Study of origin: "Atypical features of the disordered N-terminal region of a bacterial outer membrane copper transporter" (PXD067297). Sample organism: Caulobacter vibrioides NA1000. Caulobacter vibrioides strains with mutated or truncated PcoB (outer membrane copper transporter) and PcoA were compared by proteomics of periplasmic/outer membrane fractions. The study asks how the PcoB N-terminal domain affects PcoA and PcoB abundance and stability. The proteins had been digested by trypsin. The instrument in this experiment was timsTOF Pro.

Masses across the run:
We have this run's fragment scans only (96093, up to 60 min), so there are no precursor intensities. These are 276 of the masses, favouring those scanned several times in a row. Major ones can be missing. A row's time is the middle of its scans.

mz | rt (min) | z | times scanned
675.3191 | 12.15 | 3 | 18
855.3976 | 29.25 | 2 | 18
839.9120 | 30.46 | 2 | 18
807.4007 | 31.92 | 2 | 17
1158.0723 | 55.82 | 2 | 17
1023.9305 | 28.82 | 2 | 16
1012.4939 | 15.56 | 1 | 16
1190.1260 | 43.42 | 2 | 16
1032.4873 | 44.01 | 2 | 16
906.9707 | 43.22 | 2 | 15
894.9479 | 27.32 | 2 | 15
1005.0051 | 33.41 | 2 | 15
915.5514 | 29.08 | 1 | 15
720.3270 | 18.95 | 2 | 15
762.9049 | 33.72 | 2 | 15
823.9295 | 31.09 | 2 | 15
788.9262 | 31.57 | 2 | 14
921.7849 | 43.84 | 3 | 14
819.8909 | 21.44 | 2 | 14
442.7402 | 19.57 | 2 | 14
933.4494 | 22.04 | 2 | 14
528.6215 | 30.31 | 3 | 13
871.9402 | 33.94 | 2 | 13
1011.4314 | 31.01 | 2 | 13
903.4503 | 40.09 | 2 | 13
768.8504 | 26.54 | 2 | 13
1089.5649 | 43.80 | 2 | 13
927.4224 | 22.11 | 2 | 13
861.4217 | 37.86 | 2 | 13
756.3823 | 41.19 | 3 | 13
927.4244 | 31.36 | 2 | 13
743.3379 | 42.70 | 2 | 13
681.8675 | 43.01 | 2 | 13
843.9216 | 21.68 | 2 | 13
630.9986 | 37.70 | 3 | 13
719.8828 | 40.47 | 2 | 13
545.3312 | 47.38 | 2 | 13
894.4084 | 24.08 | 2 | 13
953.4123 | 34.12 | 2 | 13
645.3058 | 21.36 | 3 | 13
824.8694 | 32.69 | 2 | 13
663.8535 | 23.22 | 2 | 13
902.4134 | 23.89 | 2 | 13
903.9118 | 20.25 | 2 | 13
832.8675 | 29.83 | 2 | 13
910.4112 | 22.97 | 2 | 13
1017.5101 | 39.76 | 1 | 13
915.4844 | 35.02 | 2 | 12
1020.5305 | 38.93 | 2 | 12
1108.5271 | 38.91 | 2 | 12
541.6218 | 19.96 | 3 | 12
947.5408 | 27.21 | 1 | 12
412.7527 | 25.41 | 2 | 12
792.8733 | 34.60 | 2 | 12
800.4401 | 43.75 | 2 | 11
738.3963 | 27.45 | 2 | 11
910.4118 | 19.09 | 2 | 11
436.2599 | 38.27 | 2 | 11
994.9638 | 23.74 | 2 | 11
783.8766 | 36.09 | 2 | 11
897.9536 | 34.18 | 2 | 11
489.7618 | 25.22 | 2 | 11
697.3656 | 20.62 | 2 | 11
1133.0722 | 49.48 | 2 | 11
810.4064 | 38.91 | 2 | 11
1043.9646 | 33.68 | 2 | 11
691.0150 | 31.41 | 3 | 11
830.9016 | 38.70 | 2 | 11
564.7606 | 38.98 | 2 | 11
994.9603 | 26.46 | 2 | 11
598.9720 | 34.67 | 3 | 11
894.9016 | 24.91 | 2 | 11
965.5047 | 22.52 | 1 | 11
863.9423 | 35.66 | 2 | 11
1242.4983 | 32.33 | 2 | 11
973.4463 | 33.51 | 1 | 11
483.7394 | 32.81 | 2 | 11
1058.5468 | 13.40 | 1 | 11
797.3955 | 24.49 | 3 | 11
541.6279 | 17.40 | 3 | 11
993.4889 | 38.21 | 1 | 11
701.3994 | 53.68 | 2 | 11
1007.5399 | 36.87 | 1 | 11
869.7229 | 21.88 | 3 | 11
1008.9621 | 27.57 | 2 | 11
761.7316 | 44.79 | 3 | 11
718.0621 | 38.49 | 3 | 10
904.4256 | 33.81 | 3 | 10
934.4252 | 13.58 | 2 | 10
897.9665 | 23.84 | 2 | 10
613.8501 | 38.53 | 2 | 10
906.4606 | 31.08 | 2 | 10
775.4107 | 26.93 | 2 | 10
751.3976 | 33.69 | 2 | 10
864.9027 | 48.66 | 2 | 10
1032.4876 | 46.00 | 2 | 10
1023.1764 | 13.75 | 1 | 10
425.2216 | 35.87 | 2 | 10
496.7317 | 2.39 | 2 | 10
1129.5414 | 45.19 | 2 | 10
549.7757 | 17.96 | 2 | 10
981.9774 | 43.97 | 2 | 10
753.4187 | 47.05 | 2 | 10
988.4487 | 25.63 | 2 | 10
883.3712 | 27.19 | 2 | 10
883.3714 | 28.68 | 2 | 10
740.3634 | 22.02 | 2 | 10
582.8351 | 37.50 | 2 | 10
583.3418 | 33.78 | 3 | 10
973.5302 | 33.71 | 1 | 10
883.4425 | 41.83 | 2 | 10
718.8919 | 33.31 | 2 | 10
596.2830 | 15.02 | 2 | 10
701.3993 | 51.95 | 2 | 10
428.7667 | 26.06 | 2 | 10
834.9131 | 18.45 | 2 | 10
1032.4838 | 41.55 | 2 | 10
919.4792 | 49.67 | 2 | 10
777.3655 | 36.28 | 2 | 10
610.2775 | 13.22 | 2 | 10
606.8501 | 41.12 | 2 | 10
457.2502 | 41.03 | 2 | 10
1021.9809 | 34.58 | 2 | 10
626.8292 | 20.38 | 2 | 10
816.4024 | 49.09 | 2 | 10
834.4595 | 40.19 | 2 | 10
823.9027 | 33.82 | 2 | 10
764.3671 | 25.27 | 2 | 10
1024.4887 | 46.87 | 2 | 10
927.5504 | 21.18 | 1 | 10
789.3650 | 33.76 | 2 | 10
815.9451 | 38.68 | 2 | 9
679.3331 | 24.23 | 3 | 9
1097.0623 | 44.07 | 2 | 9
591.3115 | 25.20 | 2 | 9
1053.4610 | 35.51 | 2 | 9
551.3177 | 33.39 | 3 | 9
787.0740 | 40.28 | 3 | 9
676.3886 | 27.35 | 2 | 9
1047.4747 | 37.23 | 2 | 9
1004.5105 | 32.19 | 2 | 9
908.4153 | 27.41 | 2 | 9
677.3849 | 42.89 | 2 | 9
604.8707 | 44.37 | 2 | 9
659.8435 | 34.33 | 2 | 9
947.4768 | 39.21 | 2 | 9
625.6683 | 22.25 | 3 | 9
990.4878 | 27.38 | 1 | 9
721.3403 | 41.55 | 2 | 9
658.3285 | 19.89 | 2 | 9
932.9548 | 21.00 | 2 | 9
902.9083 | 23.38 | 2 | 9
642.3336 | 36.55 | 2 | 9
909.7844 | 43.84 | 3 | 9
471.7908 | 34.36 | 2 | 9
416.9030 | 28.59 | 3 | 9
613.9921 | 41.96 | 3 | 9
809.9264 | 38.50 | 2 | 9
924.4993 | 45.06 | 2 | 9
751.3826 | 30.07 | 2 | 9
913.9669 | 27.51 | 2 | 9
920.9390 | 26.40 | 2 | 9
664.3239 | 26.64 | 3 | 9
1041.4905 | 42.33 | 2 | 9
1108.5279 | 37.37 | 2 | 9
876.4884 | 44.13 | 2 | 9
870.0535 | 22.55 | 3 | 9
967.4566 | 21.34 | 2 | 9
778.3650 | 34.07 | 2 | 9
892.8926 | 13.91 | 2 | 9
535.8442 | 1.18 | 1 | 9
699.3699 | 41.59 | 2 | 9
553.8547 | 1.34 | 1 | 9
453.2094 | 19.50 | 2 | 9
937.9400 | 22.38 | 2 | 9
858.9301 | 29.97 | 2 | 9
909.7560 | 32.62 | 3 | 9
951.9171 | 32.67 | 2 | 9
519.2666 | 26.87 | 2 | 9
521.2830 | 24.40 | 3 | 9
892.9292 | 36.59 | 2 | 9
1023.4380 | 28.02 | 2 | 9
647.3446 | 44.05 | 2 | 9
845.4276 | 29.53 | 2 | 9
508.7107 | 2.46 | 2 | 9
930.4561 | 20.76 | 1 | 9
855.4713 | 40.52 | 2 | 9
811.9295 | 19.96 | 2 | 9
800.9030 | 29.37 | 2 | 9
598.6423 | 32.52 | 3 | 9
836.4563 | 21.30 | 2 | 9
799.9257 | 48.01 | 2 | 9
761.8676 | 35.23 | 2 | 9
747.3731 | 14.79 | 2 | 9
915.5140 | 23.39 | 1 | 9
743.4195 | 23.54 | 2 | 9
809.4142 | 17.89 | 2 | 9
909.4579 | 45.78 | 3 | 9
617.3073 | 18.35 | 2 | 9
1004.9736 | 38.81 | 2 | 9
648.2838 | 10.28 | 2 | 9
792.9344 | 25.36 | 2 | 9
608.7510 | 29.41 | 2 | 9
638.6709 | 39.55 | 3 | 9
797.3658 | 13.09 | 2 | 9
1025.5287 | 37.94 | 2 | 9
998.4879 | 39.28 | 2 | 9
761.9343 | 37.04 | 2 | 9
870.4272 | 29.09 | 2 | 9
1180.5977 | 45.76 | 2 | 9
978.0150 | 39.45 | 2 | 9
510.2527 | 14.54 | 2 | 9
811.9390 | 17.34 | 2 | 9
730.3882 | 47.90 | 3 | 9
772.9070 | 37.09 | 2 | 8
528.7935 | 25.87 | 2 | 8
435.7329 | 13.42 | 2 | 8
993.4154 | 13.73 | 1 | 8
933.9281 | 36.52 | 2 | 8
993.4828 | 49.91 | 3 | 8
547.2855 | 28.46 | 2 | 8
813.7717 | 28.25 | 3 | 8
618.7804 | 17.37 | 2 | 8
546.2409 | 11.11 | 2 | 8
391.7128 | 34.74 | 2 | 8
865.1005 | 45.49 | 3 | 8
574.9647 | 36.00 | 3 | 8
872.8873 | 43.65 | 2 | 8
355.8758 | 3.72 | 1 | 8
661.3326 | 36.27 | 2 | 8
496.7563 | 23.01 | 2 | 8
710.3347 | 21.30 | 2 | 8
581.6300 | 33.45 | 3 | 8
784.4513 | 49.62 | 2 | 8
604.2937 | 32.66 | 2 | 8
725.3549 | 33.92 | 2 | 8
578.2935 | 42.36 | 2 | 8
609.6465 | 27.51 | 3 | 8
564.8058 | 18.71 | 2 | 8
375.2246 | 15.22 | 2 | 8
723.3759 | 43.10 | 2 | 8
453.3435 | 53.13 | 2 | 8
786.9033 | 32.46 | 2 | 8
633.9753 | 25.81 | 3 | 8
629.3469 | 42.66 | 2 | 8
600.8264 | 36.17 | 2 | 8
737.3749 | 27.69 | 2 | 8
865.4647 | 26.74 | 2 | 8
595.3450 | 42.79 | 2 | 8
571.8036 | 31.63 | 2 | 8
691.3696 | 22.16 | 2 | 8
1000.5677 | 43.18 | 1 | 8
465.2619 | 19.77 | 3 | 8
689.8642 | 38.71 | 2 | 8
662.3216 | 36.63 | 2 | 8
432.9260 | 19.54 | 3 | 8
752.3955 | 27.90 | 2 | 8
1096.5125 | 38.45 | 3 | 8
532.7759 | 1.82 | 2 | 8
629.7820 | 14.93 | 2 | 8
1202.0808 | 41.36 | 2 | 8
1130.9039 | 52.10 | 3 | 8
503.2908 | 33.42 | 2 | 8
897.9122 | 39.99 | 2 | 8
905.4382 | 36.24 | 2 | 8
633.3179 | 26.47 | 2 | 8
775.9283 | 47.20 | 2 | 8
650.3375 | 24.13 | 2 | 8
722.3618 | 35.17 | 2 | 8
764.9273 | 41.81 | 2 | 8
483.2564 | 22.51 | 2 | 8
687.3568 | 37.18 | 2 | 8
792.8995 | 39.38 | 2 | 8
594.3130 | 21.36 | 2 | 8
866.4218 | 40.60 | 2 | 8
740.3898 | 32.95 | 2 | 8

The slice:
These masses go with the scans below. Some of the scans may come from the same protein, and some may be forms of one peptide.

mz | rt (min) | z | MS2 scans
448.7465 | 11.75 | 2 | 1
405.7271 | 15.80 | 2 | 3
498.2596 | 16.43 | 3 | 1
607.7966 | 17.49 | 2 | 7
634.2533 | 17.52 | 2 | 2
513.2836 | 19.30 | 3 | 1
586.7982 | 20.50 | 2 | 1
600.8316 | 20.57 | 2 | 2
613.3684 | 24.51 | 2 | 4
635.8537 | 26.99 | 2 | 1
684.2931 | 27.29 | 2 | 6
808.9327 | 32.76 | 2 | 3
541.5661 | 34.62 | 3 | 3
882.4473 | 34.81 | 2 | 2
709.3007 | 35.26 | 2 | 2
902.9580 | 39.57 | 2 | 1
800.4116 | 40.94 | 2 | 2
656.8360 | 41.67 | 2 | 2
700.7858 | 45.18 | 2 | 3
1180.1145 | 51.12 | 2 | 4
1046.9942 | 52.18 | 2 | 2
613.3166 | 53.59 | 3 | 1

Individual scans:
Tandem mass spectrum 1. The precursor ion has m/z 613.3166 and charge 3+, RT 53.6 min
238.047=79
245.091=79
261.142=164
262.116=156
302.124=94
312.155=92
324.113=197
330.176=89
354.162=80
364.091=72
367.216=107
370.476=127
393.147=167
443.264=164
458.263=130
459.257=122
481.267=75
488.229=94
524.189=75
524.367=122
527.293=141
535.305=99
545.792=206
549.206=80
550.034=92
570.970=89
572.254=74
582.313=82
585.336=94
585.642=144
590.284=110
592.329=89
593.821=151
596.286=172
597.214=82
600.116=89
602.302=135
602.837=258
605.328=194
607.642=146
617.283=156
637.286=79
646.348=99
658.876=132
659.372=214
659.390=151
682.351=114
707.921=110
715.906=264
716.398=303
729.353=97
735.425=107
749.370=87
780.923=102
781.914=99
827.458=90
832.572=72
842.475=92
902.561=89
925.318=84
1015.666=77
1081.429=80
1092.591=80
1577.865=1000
Marked peaks:
- 458.26: y4
- 605.33: y5 +F
- 367.22: y6^2+ +K
- 481.27: y8^2+ +EV
- 545.79: y9^2+ +E
- 658.88: y11^2+ +IL
- 715.91: y12^2+ +N
- 1577.87: y13 +F
- 716.40: y6-NH3
- 593.82: y10-NH3^2+
- 780.92: y13-NH3^2+
- 617.28: b5-H2O
- 607.64: prec-NH3^3+
- 312.16: internal-PVD
Ranked matches:
1. EMFNILEEVKFPVDK | 99%
Protein: Aspartate-semialdehyde dehydrogenase (asd, A0A0H3C356)

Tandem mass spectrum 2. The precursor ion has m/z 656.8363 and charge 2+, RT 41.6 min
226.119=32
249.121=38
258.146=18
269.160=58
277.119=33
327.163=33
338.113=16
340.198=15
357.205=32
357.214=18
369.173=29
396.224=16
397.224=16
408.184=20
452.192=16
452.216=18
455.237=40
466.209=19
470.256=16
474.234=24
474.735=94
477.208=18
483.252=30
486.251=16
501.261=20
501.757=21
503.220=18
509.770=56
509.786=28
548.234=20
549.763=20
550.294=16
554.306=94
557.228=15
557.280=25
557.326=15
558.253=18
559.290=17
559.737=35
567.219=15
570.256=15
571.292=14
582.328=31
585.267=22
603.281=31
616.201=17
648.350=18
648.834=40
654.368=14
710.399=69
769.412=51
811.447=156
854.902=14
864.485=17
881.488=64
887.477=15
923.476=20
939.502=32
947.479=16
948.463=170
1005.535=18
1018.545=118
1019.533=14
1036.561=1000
Marked peaks:
- 269.16: y2 +LH
- 455.24: y3 +W
- 554.31: y4 +V
- 710.40: y6 +GV
- 811.45: y7 +T
- 939.50: y8 +Q
- 470.26: y8^2+
- 1036.56: y9 +P
- 277.12: b2 +FE
- 603.28: b5 +PQT
- 397.22: y7-H2O^2+
- 1018.55: y9-H2O
- 1019.53: y9-NH3
- 509.77: y9-H2O^2+
- 585.27: b5-H2O
- 249.12: a2
- 226.12: internal-PQ
- 258.15: internal-TGV
- 357.21: internal-TGVV
- 582.33: internal-PQTGVV
Ranked matches:
1. FEPQTGVVWLH | 99%
Protein: Mitochondrial-type Fe-S cluster assembly protein NFU (CCNA_00060, A0A0H3C5V1)

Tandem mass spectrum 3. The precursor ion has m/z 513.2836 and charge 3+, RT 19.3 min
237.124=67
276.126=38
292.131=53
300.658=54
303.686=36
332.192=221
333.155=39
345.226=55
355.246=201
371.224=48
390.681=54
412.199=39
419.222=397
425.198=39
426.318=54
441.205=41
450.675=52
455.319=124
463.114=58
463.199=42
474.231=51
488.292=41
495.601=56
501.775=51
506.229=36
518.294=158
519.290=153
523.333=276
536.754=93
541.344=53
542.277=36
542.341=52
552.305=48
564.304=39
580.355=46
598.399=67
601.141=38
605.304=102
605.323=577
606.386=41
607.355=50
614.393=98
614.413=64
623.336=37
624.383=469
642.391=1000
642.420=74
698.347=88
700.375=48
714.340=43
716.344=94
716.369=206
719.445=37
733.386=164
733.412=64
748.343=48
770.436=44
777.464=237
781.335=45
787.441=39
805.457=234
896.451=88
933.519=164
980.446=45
Marked peaks:
- 332.19: y4
- 419.22: y5 +S
- 518.29: y6 +V
- 605.32: y7 +S
- 733.39: y8 +Q
- 896.45: y9 +Y
- 355.25: b3 +RVV
- 541.34: b5 +VS
- 642.39: b6 +T
- 805.46: b7 +Y
- 933.52: b8 +Q
- 716.37: y8-NH3
- 523.33: b5-H2O
- 624.38: b6-H2O
- 787.44: b7-H2O
- 501.78: b9-H2O^2+
- 623.34: b12-H2O^2+
- 777.46: a7
- 292.13: internal-YQ
Ranked matches:
1. RVVVSTYQSVSGAGK | 99%
Protein: Aspartate-semialdehyde dehydrogenase (asd, A0A0H3C356)

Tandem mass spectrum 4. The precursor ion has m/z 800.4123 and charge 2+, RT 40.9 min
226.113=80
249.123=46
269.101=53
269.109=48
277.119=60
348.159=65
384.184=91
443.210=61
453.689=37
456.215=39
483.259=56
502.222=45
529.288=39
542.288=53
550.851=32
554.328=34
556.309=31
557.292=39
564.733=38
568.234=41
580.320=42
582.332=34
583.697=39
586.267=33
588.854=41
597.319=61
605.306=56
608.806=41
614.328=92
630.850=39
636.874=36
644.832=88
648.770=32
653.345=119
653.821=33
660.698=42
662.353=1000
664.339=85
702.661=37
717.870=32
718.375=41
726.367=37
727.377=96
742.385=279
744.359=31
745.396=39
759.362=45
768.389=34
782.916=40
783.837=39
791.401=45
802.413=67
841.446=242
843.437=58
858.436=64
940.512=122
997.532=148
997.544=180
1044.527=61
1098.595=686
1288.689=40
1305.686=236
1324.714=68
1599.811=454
Compared with scan 2, this peptide measures about 287.15 Da heavier. The peaks in common include that scan's b2. Shifted by that mass: scan 2's y2 to 556.31 (y4 here), y3 to 742.39 (y5 here), y4 to 841.45 (y6 here), y6 to 997.54 (y8 here), y7 to 1098.60 (y9 here).
Marked peaks:
- 443.21: y3 +HMR
- 556.31: y4 +L
- 742.39: y5 +W
- 841.45: y6 +V
- 940.51: y7 +V
- 997.54: y8 +G
- 1098.60: y9 +T
- 662.35: y11^2+ +PQ
- 277.12: b2 +FE
- 502.22: b4 +PQ
- 759.36: b7 +TGV
- 858.44: b8 +V
- 1044.53: b9 +W
- 605.31: y10-NH3^2+
- 1305.69: y11-H2O
- 653.35: y11-H2O^2+
- 717.87: y12-H2O^2+
- 718.38: y12-NH3^2+
- 249.12: a2
- 791.40: prec-H2O^2+
- 1599.81: prec
- 269.11: internal-HM
- 483.26: internal-PQTGV
Ranked matches:
1. FEPQTGVVWLHMR | 99%
Protein: Mitochondrial-type Fe-S cluster assembly protein NFU (CCNA_00060, A0A0H3C5V1)

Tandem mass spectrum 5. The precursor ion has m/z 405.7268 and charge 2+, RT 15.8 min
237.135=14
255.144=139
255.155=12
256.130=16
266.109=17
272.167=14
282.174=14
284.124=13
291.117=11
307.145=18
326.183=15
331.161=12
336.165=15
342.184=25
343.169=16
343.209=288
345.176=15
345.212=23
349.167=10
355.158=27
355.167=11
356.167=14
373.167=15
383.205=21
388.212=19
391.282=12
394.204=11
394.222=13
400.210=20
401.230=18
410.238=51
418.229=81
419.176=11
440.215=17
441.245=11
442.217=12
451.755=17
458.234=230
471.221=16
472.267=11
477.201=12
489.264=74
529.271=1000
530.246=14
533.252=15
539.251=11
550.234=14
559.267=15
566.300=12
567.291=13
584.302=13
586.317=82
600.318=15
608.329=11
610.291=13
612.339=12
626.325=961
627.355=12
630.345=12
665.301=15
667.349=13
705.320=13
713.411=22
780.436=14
Marked peaks:
- 272.17: y2 +PR
- 343.21: y3 +A
- 458.23: y4 +D
- 529.27: y5 +A
- 626.33: y6 +P
- 255.14: y2-NH3
- 326.18: y3-NH3
- 256.13: y5-H2O^2+
- 284.12: internal-PAD
- 355.16: internal-PADA
Ranked matches:
1. ALPADAPR | 90%

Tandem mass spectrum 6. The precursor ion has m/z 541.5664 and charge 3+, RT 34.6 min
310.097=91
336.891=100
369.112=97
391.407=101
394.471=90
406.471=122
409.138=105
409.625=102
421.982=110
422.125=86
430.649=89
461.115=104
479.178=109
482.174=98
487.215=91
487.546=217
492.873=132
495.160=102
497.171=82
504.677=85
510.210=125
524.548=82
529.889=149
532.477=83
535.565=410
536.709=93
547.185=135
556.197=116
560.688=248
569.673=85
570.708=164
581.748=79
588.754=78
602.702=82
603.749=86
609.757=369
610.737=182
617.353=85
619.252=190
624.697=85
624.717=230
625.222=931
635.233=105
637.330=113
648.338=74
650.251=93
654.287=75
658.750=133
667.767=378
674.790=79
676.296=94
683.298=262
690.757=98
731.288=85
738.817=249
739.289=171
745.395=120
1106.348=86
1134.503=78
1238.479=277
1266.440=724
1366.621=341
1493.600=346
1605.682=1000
Marked peaks: no ion series assigned
Ranked matches: no peptide assigned

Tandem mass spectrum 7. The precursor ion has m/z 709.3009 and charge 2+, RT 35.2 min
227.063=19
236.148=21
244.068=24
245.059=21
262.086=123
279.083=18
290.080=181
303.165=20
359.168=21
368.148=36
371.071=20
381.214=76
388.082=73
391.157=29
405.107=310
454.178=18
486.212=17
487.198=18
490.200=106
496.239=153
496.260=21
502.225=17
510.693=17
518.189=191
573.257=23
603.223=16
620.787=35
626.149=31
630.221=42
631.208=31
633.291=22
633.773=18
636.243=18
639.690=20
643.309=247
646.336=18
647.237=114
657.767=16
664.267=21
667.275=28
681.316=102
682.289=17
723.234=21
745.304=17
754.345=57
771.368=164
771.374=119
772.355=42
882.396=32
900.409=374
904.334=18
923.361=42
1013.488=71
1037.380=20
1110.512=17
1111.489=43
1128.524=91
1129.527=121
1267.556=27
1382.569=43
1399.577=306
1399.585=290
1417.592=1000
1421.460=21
Marked peaks:
- 381.21: y3 +FSK
- 496.24: y4 +D
- 643.31: y5 +F
- 771.37: y6 +Q
- 900.41: y7 +E
- 1013.49: y8 +L
- 1128.52: y9 +D
- 290.08: b2 +C[Carbamidomethyl]E
- 405.11: b3 +D
- 518.19: b4 +L
- 647.24: b5 +E
- 1037.38: b8 +QFD
- 754.35: y6-NH3
- 882.40: y7-H2O
- 1110.51: y9-H2O
- 1111.49: y9-NH3
- 262.09: a2
- 1417.59: prec
- 1129.53: y9 isotope
Ranked matches:
1. C[Carbamidomethyl]EDLEQFDFSK | 99%
Protein: Aspartate-semialdehyde dehydrogenase (asd, A0A0H3C356)

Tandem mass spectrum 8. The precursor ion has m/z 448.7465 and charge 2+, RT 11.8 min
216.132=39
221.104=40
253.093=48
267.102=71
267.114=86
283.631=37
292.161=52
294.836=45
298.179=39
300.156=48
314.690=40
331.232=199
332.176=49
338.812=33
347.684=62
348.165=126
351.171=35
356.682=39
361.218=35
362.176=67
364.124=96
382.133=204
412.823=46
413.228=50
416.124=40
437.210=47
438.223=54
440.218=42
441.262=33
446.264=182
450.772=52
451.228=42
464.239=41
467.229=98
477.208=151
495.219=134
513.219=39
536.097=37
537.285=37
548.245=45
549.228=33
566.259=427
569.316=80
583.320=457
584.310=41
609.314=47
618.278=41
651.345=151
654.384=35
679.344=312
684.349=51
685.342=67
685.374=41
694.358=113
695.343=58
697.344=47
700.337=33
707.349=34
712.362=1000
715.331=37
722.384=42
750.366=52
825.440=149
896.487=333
Marked peaks:
- 331.23: y3 +LAK
- 446.26: y4 +D
- 583.32: y5 +H
- 292.16: y5^2+
- 712.36: y6 +E
- 356.68: y6^2+
- 825.44: y7 +I
- 413.23: y7^2+
- 451.23: b4
- 566.26: b5 +D
- 283.63: b5^2+
- 679.34: b6 +L
- 750.37: b7 +A
- 694.36: y6-H2O
- 695.34: y6-NH3
- 347.68: y6-H2O^2+
- 348.17: y6-NH3^2+
- 548.25: b5-H2O
- 651.35: a6
- 722.38: a7
- 253.09: internal-HD
- 300.16: internal-DLA
- 364.12: internal-EHD-H2O
- 382.13: internal-EHD
- 437.21: internal-HDLA
- 495.22: internal-IEHD
Ranked matches:
1. AIEHDLAK | 99%
Protein: HTH-type transcriptional regulator SkgA (skgA, B8H172)

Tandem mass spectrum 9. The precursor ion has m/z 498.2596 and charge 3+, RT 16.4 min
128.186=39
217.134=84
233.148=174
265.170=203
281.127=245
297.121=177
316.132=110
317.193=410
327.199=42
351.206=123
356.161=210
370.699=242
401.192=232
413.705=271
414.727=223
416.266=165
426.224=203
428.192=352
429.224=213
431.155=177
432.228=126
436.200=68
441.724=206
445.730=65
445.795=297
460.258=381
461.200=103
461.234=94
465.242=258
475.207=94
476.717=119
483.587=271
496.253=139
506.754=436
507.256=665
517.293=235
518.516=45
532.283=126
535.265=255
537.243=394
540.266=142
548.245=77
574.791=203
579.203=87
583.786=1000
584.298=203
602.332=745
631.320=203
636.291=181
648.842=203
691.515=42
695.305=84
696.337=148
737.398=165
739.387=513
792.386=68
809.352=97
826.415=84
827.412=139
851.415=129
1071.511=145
Marked peaks:
- 317.19: y3 +AAR
- 416.27: y4 +V
- 602.33: y6 +AD
- 739.39: y7 +H
- 826.42: y8 +S
- 413.71: y8^2+
- 506.75: y9^2+ +W
- 535.27: y10^2+ +G
- 583.79: y11^2+ +P
- 432.23: y12^3+ +K
- 327.20: b3 +TPK
- 574.79: y11-H2O^2+
- 428.19: internal-PGWS
- 636.29: internal-PGWSHA
Ranked matches:
1. TPKPGWSHADVAAR | 99%
Protein: fructokinase (CCNA_01192, A0A0H3C5W7)

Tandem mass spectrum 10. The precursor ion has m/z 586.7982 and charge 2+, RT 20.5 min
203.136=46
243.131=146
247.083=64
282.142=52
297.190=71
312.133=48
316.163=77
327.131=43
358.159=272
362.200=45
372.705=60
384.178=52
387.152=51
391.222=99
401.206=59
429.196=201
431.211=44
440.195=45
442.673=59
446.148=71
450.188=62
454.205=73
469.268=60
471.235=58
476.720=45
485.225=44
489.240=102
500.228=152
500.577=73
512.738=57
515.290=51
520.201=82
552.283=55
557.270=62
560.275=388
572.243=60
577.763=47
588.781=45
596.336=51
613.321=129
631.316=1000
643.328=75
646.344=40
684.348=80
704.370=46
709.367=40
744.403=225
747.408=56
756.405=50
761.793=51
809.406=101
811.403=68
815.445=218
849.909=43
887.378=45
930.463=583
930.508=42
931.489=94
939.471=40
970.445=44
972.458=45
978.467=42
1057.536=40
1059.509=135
Marked peaks:
- 489.24: y4
- 560.28: y5 +A
- 631.32: y6 +A
- 316.16: y6^2+
- 744.40: y7 +L
- 372.71: y7^2+
- 815.45: y8 +A
- 930.46: y9 +D
- 1059.51: y10 +E
- 243.13: b2 +IE
- 358.16: b3 +D
- 429.20: b4 +A
- 613.32: b6 +LA
- 684.35: b7 +A
- 471.24: y4-H2O
Ranked matches:
1. IEDALAAEQGR | 99%
Protein: fructokinase (CCNA_01192, A0A0H3C5W7)

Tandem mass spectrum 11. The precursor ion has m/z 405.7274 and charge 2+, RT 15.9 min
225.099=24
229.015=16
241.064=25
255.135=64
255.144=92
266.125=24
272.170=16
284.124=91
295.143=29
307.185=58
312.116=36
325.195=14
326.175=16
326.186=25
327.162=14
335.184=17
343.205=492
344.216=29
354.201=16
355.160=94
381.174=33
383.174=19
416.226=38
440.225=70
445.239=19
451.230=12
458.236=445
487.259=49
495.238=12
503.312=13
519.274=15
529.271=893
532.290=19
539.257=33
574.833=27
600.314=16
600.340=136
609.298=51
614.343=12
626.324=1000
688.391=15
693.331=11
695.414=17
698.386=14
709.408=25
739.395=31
The same precursor as scan 5 and at about the same time. The peaks in common include that scan's y2, y3, y4, y5 and y6.
Marked peaks:
- 272.17: y2 +PR
- 343.21: y3 +A
- 458.24: y4 +D
- 529.27: y5 +A
- 626.32: y6 +P
- 255.14: y2-NH3
- 325.20: y3-H2O
- 326.19: y3-NH3
- 440.23: y4-H2O
- 609.30: y6-NH3
- 284.12: internal-PAD
- 355.16: internal-PADA
Ranked matches:
1. ALPADAPR | 90%

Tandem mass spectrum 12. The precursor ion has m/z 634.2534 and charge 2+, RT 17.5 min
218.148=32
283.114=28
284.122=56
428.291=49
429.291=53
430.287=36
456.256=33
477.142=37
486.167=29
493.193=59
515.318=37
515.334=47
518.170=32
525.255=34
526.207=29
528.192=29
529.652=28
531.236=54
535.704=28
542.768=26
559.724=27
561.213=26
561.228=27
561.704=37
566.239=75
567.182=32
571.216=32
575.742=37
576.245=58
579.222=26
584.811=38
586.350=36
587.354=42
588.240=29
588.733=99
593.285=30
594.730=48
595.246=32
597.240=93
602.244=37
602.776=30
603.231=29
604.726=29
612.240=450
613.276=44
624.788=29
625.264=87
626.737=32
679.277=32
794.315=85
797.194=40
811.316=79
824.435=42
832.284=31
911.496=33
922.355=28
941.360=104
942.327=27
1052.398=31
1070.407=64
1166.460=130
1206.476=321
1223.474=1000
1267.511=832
Marked peaks:
- 218.15: y2 +AK
- 428.29: y4 +PL
- 515.32: y5 +S
- 586.35: y6 +A
- 811.32: y8 +GD[Cation:Fe]
- 1166.46: y11 +PEE
- 922.36: y9-H2O
- 526.21: y10-H2O^2+
Ranked matches:
1. TPEEGDASPLAK + an iron(III) ion in place of three protons (+52.911 Da) (site open) | 40%
Protein: Mitochondrial-type Fe-S cluster assembly protein NFU (CCNA_00060, A0A0H3C5V1), if the peptide is right

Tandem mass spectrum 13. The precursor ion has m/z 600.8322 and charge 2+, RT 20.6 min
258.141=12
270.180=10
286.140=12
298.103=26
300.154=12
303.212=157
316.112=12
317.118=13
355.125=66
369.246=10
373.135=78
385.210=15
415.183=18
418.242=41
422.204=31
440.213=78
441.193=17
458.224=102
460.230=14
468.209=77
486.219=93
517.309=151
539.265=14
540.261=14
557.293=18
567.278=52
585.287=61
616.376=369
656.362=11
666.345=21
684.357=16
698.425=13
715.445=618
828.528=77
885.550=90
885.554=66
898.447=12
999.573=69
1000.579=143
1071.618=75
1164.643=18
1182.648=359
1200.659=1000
Marked peaks:
- 303.21: y2 +KR
- 418.24: y3 +D
- 517.31: y4 +V
- 616.38: y5 +V
- 715.45: y6 +V
- 828.53: y7 +I
- 885.55: y8 +G
- 1000.58: y9 +D
- 1071.62: y10 +A
- 316.11: b3 +EAD
- 373.14: b4 +G
- 486.22: b5 +I
- 585.29: b6 +V
- 684.36: b7 +V
- 898.45: b9 +VD
- 698.43: y6-NH3
- 298.10: b3-H2O
- 355.13: b4-H2O
- 468.21: b5-H2O
- 567.28: b6-H2O
- 666.35: b7-H2O
- 458.22: a5
- 557.29: a6
- 656.36: a7
- 1200.66: prec
- 270.18: internal-GIV
- 286.14: internal-DGI
- 369.25: internal-GIVV
- 385.21: internal-DGIV
Ranked matches:
1. EADGIVVVDKR | 99%
Protein: Aspartate-semialdehyde dehydrogenase (asd, A0A0H3C356)

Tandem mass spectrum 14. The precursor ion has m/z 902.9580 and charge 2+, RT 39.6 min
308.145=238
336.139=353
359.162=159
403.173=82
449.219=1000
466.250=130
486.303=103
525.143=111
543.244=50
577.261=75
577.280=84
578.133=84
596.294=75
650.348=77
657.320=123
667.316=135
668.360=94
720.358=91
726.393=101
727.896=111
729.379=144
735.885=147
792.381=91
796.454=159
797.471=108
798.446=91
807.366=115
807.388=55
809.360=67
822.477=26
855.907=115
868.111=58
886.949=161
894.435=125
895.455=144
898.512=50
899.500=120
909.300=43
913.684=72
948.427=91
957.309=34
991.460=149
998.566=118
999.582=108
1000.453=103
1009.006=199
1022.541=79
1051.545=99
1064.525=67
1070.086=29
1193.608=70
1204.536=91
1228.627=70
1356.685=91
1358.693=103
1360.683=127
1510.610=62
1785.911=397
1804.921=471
Marked peaks:
- 796.45: y7
- 998.57: y9 +TT
- 1228.63: y11 +TE
- 1356.69: y12 +Q
- 336.14: b2 +[Carbamidomethyl]-MF
- 449.22: b3 +I
- 577.28: b4 +Q
- 807.37: b6 +TE
- 726.39: y13-H2O^2+
- 991.46: b8-H2O
- 308.15: a2
- 894.44: prec-NH3^2+
- 650.35: internal-PNPEVL
Ranked matches:
1. [Carbamidomethyl]-MFIQTETTPNPEVLK | 40%
Protein: Mitochondrial-type Fe-S cluster assembly protein NFU (CCNA_00060, A0A0H3C5V1), if the peptide is right

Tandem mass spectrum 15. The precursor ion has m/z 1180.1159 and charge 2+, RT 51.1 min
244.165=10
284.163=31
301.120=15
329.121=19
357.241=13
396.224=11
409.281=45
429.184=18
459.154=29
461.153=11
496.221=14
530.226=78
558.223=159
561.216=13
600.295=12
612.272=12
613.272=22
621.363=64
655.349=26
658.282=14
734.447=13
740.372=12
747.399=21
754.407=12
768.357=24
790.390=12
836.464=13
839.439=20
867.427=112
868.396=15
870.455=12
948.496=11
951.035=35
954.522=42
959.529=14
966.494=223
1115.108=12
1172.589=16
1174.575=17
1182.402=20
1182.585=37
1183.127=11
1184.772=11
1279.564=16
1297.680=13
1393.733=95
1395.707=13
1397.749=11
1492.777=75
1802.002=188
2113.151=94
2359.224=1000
Marked peaks:
- 244.17: y2 +PK
- 954.52: y9
- 1393.73: y13
- 1802.00: y17
- 951.04: y18^2+ +V
- 2113.15: y20 +PD
- 459.15: b4
- 558.22: b5 +V
- 768.36: b7 +PL
- 867.43: b8 +V
- 966.49: b9 +V
- 1174.58: b11-H2O
- 530.23: a5
- 2359.22: prec
- 409.28: internal-VPLV
- 621.36: internal-PDVPLV
Ranked matches:
1. MDPDVPLVVPEVNPEAVNSLPK | 45%
2. MDPDVPLVVPEVNPEAVNSIPK | 45%
Protein: Aspartate-semialdehyde dehydrogenase (asd, A0A0H3C356)

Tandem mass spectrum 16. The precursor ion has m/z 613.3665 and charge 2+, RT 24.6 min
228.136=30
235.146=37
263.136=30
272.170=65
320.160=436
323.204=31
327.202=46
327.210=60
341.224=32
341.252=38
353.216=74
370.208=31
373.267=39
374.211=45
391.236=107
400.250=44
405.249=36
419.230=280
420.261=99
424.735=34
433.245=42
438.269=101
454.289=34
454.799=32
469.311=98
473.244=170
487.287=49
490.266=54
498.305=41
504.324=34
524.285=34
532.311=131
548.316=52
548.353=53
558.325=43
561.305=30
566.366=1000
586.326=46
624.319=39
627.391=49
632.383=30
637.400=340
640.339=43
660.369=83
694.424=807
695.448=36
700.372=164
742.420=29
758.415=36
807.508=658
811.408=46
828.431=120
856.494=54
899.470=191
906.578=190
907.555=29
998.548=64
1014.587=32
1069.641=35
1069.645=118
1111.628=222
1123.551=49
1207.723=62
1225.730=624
Marked peaks:
- 469.31: y4
- 566.37: y5 +P
- 637.40: y6 +A
- 694.42: y7 +G
- 807.51: y8 +L
- 906.58: y9 +V
- 1069.64: y10 +Y
- 320.16: b3 +GVY
- 419.23: b4 +V
- 532.31: b5 +L
- 660.37: b7 +GA
- 391.24: a4
- 1225.73: prec
- 235.15: internal-VY-CO
- 263.14: internal-VY
- 420.26: internal-PPPK
- 433.25: internal-YVLG
Ranked matches:
1. GVYVLGAPPPKK | 99%
Protein: Aspartate-semialdehyde dehydrogenase (asd, A0A0H3C356)
Likely also present: LNVAQNLSNPR (2+), giving b2 228.14, y2 272.17, b3 327.20, y4 473.24, y5 586.33, b6 640.34, y6 700.37, y7 828.43, y8 899.47

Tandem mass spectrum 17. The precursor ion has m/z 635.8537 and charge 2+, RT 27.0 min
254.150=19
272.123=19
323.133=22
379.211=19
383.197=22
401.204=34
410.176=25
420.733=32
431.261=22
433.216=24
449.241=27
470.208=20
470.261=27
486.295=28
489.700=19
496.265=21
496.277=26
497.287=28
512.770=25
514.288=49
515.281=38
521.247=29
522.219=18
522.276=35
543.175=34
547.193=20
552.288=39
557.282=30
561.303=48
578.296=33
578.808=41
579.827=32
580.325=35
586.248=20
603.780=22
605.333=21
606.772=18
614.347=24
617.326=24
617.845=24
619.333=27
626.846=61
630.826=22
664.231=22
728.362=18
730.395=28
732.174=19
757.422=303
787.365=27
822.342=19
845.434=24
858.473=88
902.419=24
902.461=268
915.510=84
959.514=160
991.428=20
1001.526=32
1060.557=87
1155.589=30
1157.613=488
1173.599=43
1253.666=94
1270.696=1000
Marked peaks:
- 757.42: y7
- 379.21: y7^2+
- 858.47: y8 +T
- 959.51: y9 +T
- 1060.56: y10 +T
- 1157.61: y11 +P
- 514.29: b5
- 420.73: y8-H2O^2+
- 522.28: y10-NH3^2+
- 496.28: b5-H2O
- 486.30: a5
- 626.85: prec-H2O^2+
- 1270.70: prec
- 401.20: internal-PTTT
Ranked matches:
1. IPTTTPAETLAR | 90%
Protein: fructokinase (CCNA_01192, A0A0H3C5W7)
Likely also present: VATVGDIDANVAK (2+), giving y4 431.26, y6 617.33, y8 845.43, y9 902.46, y10 1001.53

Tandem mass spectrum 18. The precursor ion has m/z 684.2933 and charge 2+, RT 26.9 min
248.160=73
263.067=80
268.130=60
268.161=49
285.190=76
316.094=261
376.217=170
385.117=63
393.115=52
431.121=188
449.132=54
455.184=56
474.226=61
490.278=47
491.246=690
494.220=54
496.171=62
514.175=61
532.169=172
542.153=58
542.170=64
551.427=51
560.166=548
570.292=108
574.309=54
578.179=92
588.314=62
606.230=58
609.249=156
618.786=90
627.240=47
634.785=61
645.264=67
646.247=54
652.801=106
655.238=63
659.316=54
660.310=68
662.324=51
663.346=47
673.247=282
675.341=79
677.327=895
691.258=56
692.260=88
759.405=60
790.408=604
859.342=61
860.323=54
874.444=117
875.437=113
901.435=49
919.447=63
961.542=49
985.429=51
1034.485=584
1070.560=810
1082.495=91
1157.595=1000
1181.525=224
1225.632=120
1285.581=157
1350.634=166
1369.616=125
Marked peaks:
- 248.16: y2 +TK
- 376.22: y3 +Q
- 491.25: y4 +D
- 677.33: y5 +W
- 790.41: y6 +L
- 919.45: y7 +E
- 1034.49: y8 +D
- 1181.53: y9 +M[Oxidation]
- 449.13: b4
- 578.18: b5 +E
- 691.26: b6 +L
- 474.23: y4-NH3
- 659.32: y5-H2O
- 901.44: y7-H2O
- 316.09: b3-H2O
- 431.12: b4-H2O
- 514.18: b5-CH4SO
- 560.17: b5-H2O
- 673.25: b6-H2O
- 263.07: internal-M[Oxidation]D
Ranked matches:
1. EGM[Oxidation]DELWDQTK | 99%
Protein: Aspartate-semialdehyde dehydrogenase (asd, A0A0H3C356)

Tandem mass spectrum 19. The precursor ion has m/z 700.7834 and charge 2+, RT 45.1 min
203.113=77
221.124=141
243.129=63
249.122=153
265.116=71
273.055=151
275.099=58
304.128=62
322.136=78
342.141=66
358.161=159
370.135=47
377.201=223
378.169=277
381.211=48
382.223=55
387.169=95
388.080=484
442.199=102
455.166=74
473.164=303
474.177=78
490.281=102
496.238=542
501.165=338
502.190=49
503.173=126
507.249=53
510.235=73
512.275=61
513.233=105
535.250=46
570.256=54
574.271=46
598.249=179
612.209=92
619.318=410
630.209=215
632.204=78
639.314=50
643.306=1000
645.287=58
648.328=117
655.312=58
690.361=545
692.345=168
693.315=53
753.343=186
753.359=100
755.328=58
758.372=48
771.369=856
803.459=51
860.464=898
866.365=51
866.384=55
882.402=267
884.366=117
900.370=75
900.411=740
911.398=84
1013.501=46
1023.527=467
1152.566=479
Against scan 7, the neutral mass is about 17.03 Da lighter. Recurring here: that scan's y3, y4, y5, y6, y7 and y8. Moved by the same mass: scan 7's b3 to 388.08, b4 to 501.17, b5 to 630.21.
Marked peaks:
- 381.21: y3 +FSK
- 496.24: y4 +D
- 643.31: y5 +F
- 771.37: y6 +Q
- 900.41: y7 +E
- 1013.50: y8 +L
- 507.25: y8^2+
- 273.06: b2 +C[Pyro-carbamidomethyl]E
- 388.08: b3 +D
- 501.17: b4 +L
- 630.21: b5 +E
- 753.36: y6-H2O
- 882.40: y7-H2O
- 442.20: y7-NH3^2+
- 358.16: internal-EDL
Ranked matches:
1. C[Pyro-carbamidomethyl]EDLEQFDFSK | 75%
Protein: Aspartate-semialdehyde dehydrogenase (asd, A0A0H3C356), if the peptide is right

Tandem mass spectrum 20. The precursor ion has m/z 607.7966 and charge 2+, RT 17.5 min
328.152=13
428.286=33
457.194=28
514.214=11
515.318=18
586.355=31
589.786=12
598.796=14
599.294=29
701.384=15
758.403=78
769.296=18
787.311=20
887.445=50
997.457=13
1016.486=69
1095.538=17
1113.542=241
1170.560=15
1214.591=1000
Marked peaks:
- 428.29: y4
- 515.32: y5 +S
- 586.36: y6 +A
- 701.38: y7 +D
- 758.40: y8 +G
- 887.45: y9 +E
- 1016.49: y10 +E
- 1113.54: y11 +P
- 328.15: b3 +TPE
- 457.19: b4 +E
- 514.21: b5 +G
- 787.31: b8 +DAS
- 1095.54: y11-H2O
- 769.30: b8-H2O
- 598.80: prec-H2O^2+
- 1214.59: prec
Ranked matches:
1. TPEEGDASPLAK | 99%
Protein: Mitochondrial-type Fe-S cluster assembly protein NFU (CCNA_00060, A0A0H3C5V1)

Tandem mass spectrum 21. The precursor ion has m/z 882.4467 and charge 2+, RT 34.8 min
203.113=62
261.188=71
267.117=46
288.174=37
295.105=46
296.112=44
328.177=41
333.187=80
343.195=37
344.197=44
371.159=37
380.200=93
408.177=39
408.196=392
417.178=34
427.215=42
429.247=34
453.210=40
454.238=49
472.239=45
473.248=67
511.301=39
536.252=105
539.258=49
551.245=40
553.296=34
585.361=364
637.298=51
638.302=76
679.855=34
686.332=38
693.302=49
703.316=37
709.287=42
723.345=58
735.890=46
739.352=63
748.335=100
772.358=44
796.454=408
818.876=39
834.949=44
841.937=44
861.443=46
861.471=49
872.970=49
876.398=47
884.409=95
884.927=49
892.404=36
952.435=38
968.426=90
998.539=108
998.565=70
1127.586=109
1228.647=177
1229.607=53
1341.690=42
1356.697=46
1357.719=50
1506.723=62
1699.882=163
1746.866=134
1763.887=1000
Marked peaks:
- 585.36: y5
- 796.45: y7 +PN
- 998.54: y9 +TT
- 1127.59: y10 +E
- 1228.65: y11 +T
- 1356.70: y12 +Q
- 408.20: b3 +M[Oxidation]FI
- 536.25: b4 +Q
- 637.30: b5 +T
- 968.43: b8 +ETT
- 344.20: b3-CH4SO
- 748.34: b6-H2O
- 267.12: a2
- 380.20: a3
- 1763.89: prec
- 343.20: internal-IQT
- 472.24: internal-IQTE
Ranked matches:
1. M[Oxidation]FIQTETTPNPEVLK | 90%
Protein: Mitochondrial-type Fe-S cluster assembly protein NFU (CCNA_00060, A0A0H3C5V1)

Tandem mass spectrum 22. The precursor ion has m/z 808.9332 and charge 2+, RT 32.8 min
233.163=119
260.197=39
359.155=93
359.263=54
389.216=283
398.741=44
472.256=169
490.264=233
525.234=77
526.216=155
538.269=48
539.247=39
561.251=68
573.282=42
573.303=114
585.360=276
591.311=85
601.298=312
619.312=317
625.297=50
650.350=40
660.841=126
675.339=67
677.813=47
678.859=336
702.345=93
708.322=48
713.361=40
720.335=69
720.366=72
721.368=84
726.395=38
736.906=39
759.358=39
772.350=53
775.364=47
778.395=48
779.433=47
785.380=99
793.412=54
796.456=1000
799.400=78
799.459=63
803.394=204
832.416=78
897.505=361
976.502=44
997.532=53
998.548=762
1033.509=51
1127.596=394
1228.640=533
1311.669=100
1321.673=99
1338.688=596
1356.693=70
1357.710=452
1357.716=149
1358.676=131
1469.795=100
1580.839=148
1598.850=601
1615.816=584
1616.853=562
Against scan 21, the neutral mass is about 147.03 Da lighter. Recurring here: that scan's y5, y7, y9, y10, y11 and y12. Shifted by that mass: scan 21's b4 to 389.22 (b3 here), b5 to 490.26 (b4 here).
Marked peaks:
- 260.20: y2 +LK
- 359.26: y3 +V
- 585.36: y5 +PE
- 796.46: y7 +PN
- 897.51: y8 +T
- 998.55: y9 +T
- 1127.60: y10 +E
- 1228.64: y11 +T
- 1356.69: y12 +Q
- 678.86: y12^2+
- 1469.80: y13 +I
- 389.22: b3 +FIQ
- 490.26: b4 +T
- 619.31: b5 +E
- 720.37: b6 +T
- 779.43: y7-NH3
- 1338.69: y12-H2O
- 726.40: y13-H2O^2+
- 472.26: b4-H2O
- 601.30: b5-H2O
- 702.35: b6-H2O
- 803.39: b7-H2O
- 233.16: a2
- 591.31: a5
- 1616.85: prec
- 359.16: internal-QTE
- 650.35: internal-PNPEVL
Ranked matches:
1. FIQTETTPNPEVLK | 99%
Protein: Mitochondrial-type Fe-S cluster assembly protein NFU (CCNA_00060, A0A0H3C5V1)

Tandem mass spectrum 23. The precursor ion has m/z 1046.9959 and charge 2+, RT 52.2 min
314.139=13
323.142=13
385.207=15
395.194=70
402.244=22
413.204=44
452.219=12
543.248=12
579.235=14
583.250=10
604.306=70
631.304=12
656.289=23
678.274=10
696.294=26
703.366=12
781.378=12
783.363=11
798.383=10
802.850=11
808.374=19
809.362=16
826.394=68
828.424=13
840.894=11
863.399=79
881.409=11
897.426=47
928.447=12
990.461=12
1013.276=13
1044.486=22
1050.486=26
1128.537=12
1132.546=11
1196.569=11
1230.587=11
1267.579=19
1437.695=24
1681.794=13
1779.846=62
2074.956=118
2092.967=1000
Marked peaks:
- 402.24: y3 +NLR
- 604.31: y5 +SD
- 703.37: y6 +V
- 863.40: y7 +C[Carbamidomethyl]
- 1196.57: y9 +FW
- 1267.58: y10 +A
- 1437.70: y12 +GL
- 840.89: y14^2+ +EN
- 1779.85: y15 +V
- 314.14: b3 +DPT
- 413.20: b4 +V
- 656.29: b6 +EN
- 826.39: b8 +GL
- 897.43: b9 +A
- 1044.49: b10 +F
- 1230.59: b11 +W
- 881.41: y15-H2O^2+
- 395.19: b4-H2O
- 696.29: b7-NH3
- 808.37: b8-H2O
- 809.36: b8-NH3
- 385.21: a4
- 2092.97: prec
Ranked matches:
1. DPTVENGLAFWC[Carbamidomethyl]VSDNLR | 99%
Protein: Aspartate-semialdehyde dehydrogenase (asd, A0A0H3C356)

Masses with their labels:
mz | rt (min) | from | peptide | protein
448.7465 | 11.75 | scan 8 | AIEHDLAK | skgA
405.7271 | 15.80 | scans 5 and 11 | ALPADAPR | -
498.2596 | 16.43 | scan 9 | TPKPGWSHADVAAR | fructokinase (A0A0H3C5W7)
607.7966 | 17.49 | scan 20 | TPEEGDASPLAK | Mitochondrial-type Fe-S cluster assembly protein NFU (A0A0H3C5V1)
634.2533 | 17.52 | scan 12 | TPEEGDASPLAK with an iron(III) ion in place of three protons (+52.911 Da) (unlocalised) (only a guess) | Mitochondrial-type Fe-S cluster assembly protein NFU (A0A0H3C5V1), if the peptide is right
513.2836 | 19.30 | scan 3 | RVVVSTYQSVSGAGK | asd
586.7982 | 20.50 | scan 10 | IEDALAAEQGR | fructokinase (A0A0H3C5W7)
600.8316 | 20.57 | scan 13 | EADGIVVVDKR | asd
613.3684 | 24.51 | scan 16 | GVYVLGAPPPKK | asd
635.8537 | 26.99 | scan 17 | IPTTTPAETLAR | fructokinase (A0A0H3C5W7)
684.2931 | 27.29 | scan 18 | EGM[Oxidation]DELWDQTK | asd
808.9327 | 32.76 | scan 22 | FIQTETTPNPEVLK | Mitochondrial-type Fe-S cluster assembly protein NFU (A0A0H3C5V1)
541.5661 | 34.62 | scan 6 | unknown | -
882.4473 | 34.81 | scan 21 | M[Oxidation]FIQTETTPNPEVLK | Mitochondrial-type Fe-S cluster assembly protein NFU (A0A0H3C5V1)
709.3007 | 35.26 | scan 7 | C[Carbamidomethyl]EDLEQFDFSK | asd
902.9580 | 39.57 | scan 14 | [Carbamidomethyl]-MFIQTETTPNPEVLK (only a guess) | Mitochondrial-type Fe-S cluster assembly protein NFU (A0A0H3C5V1), if the peptide is right
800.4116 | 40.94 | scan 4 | FEPQTGVVWLHMR | Mitochondrial-type Fe-S cluster assembly protein NFU (A0A0H3C5V1)
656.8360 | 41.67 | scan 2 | FEPQTGVVWLH | Mitochondrial-type Fe-S cluster assembly protein NFU (A0A0H3C5V1)
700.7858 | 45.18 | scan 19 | C[Pyro-carbamidomethyl]EDLEQFDFSK (uncertain) | asd, if the peptide is right
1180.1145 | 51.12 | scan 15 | MDPDVPLVVPEVNPEAVNSLPK (I or L uncertain) | asd
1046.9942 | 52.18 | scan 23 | DPTVENGLAFWC[Carbamidomethyl]VSDNLR | asd
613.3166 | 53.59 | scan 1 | EMFNILEEVKFPVDK | asd

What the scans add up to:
- Scans 1, 3, 7, 13, 15, 16, 18 and 23: 8 peptides of Aspartate-semialdehyde dehydrogenase (asd, A0A0H3C356). These scans cover residues 17-31, 54-64, 100-121, 149-186, 264-274 and 299-316 of its 342 residues. Scan 19 may belong here too.
- Scans 2, 4, 20, 21 and 22: 5 peptides of Mitochondrial-type Fe-S cluster assembly protein NFU (CCNA_00060, A0A0H3C5V1). These scans cover residues 1-15, 32-43 and 143-155 of its 190 residues. Scans 12 and 14 may belong here too.
- Scans 9, 10 and 17: 3 peptides of fructokinase (CCNA_01192, A0A0H3C5W7). These scans cover residues 36-58 and 85-98 of its 307 residues.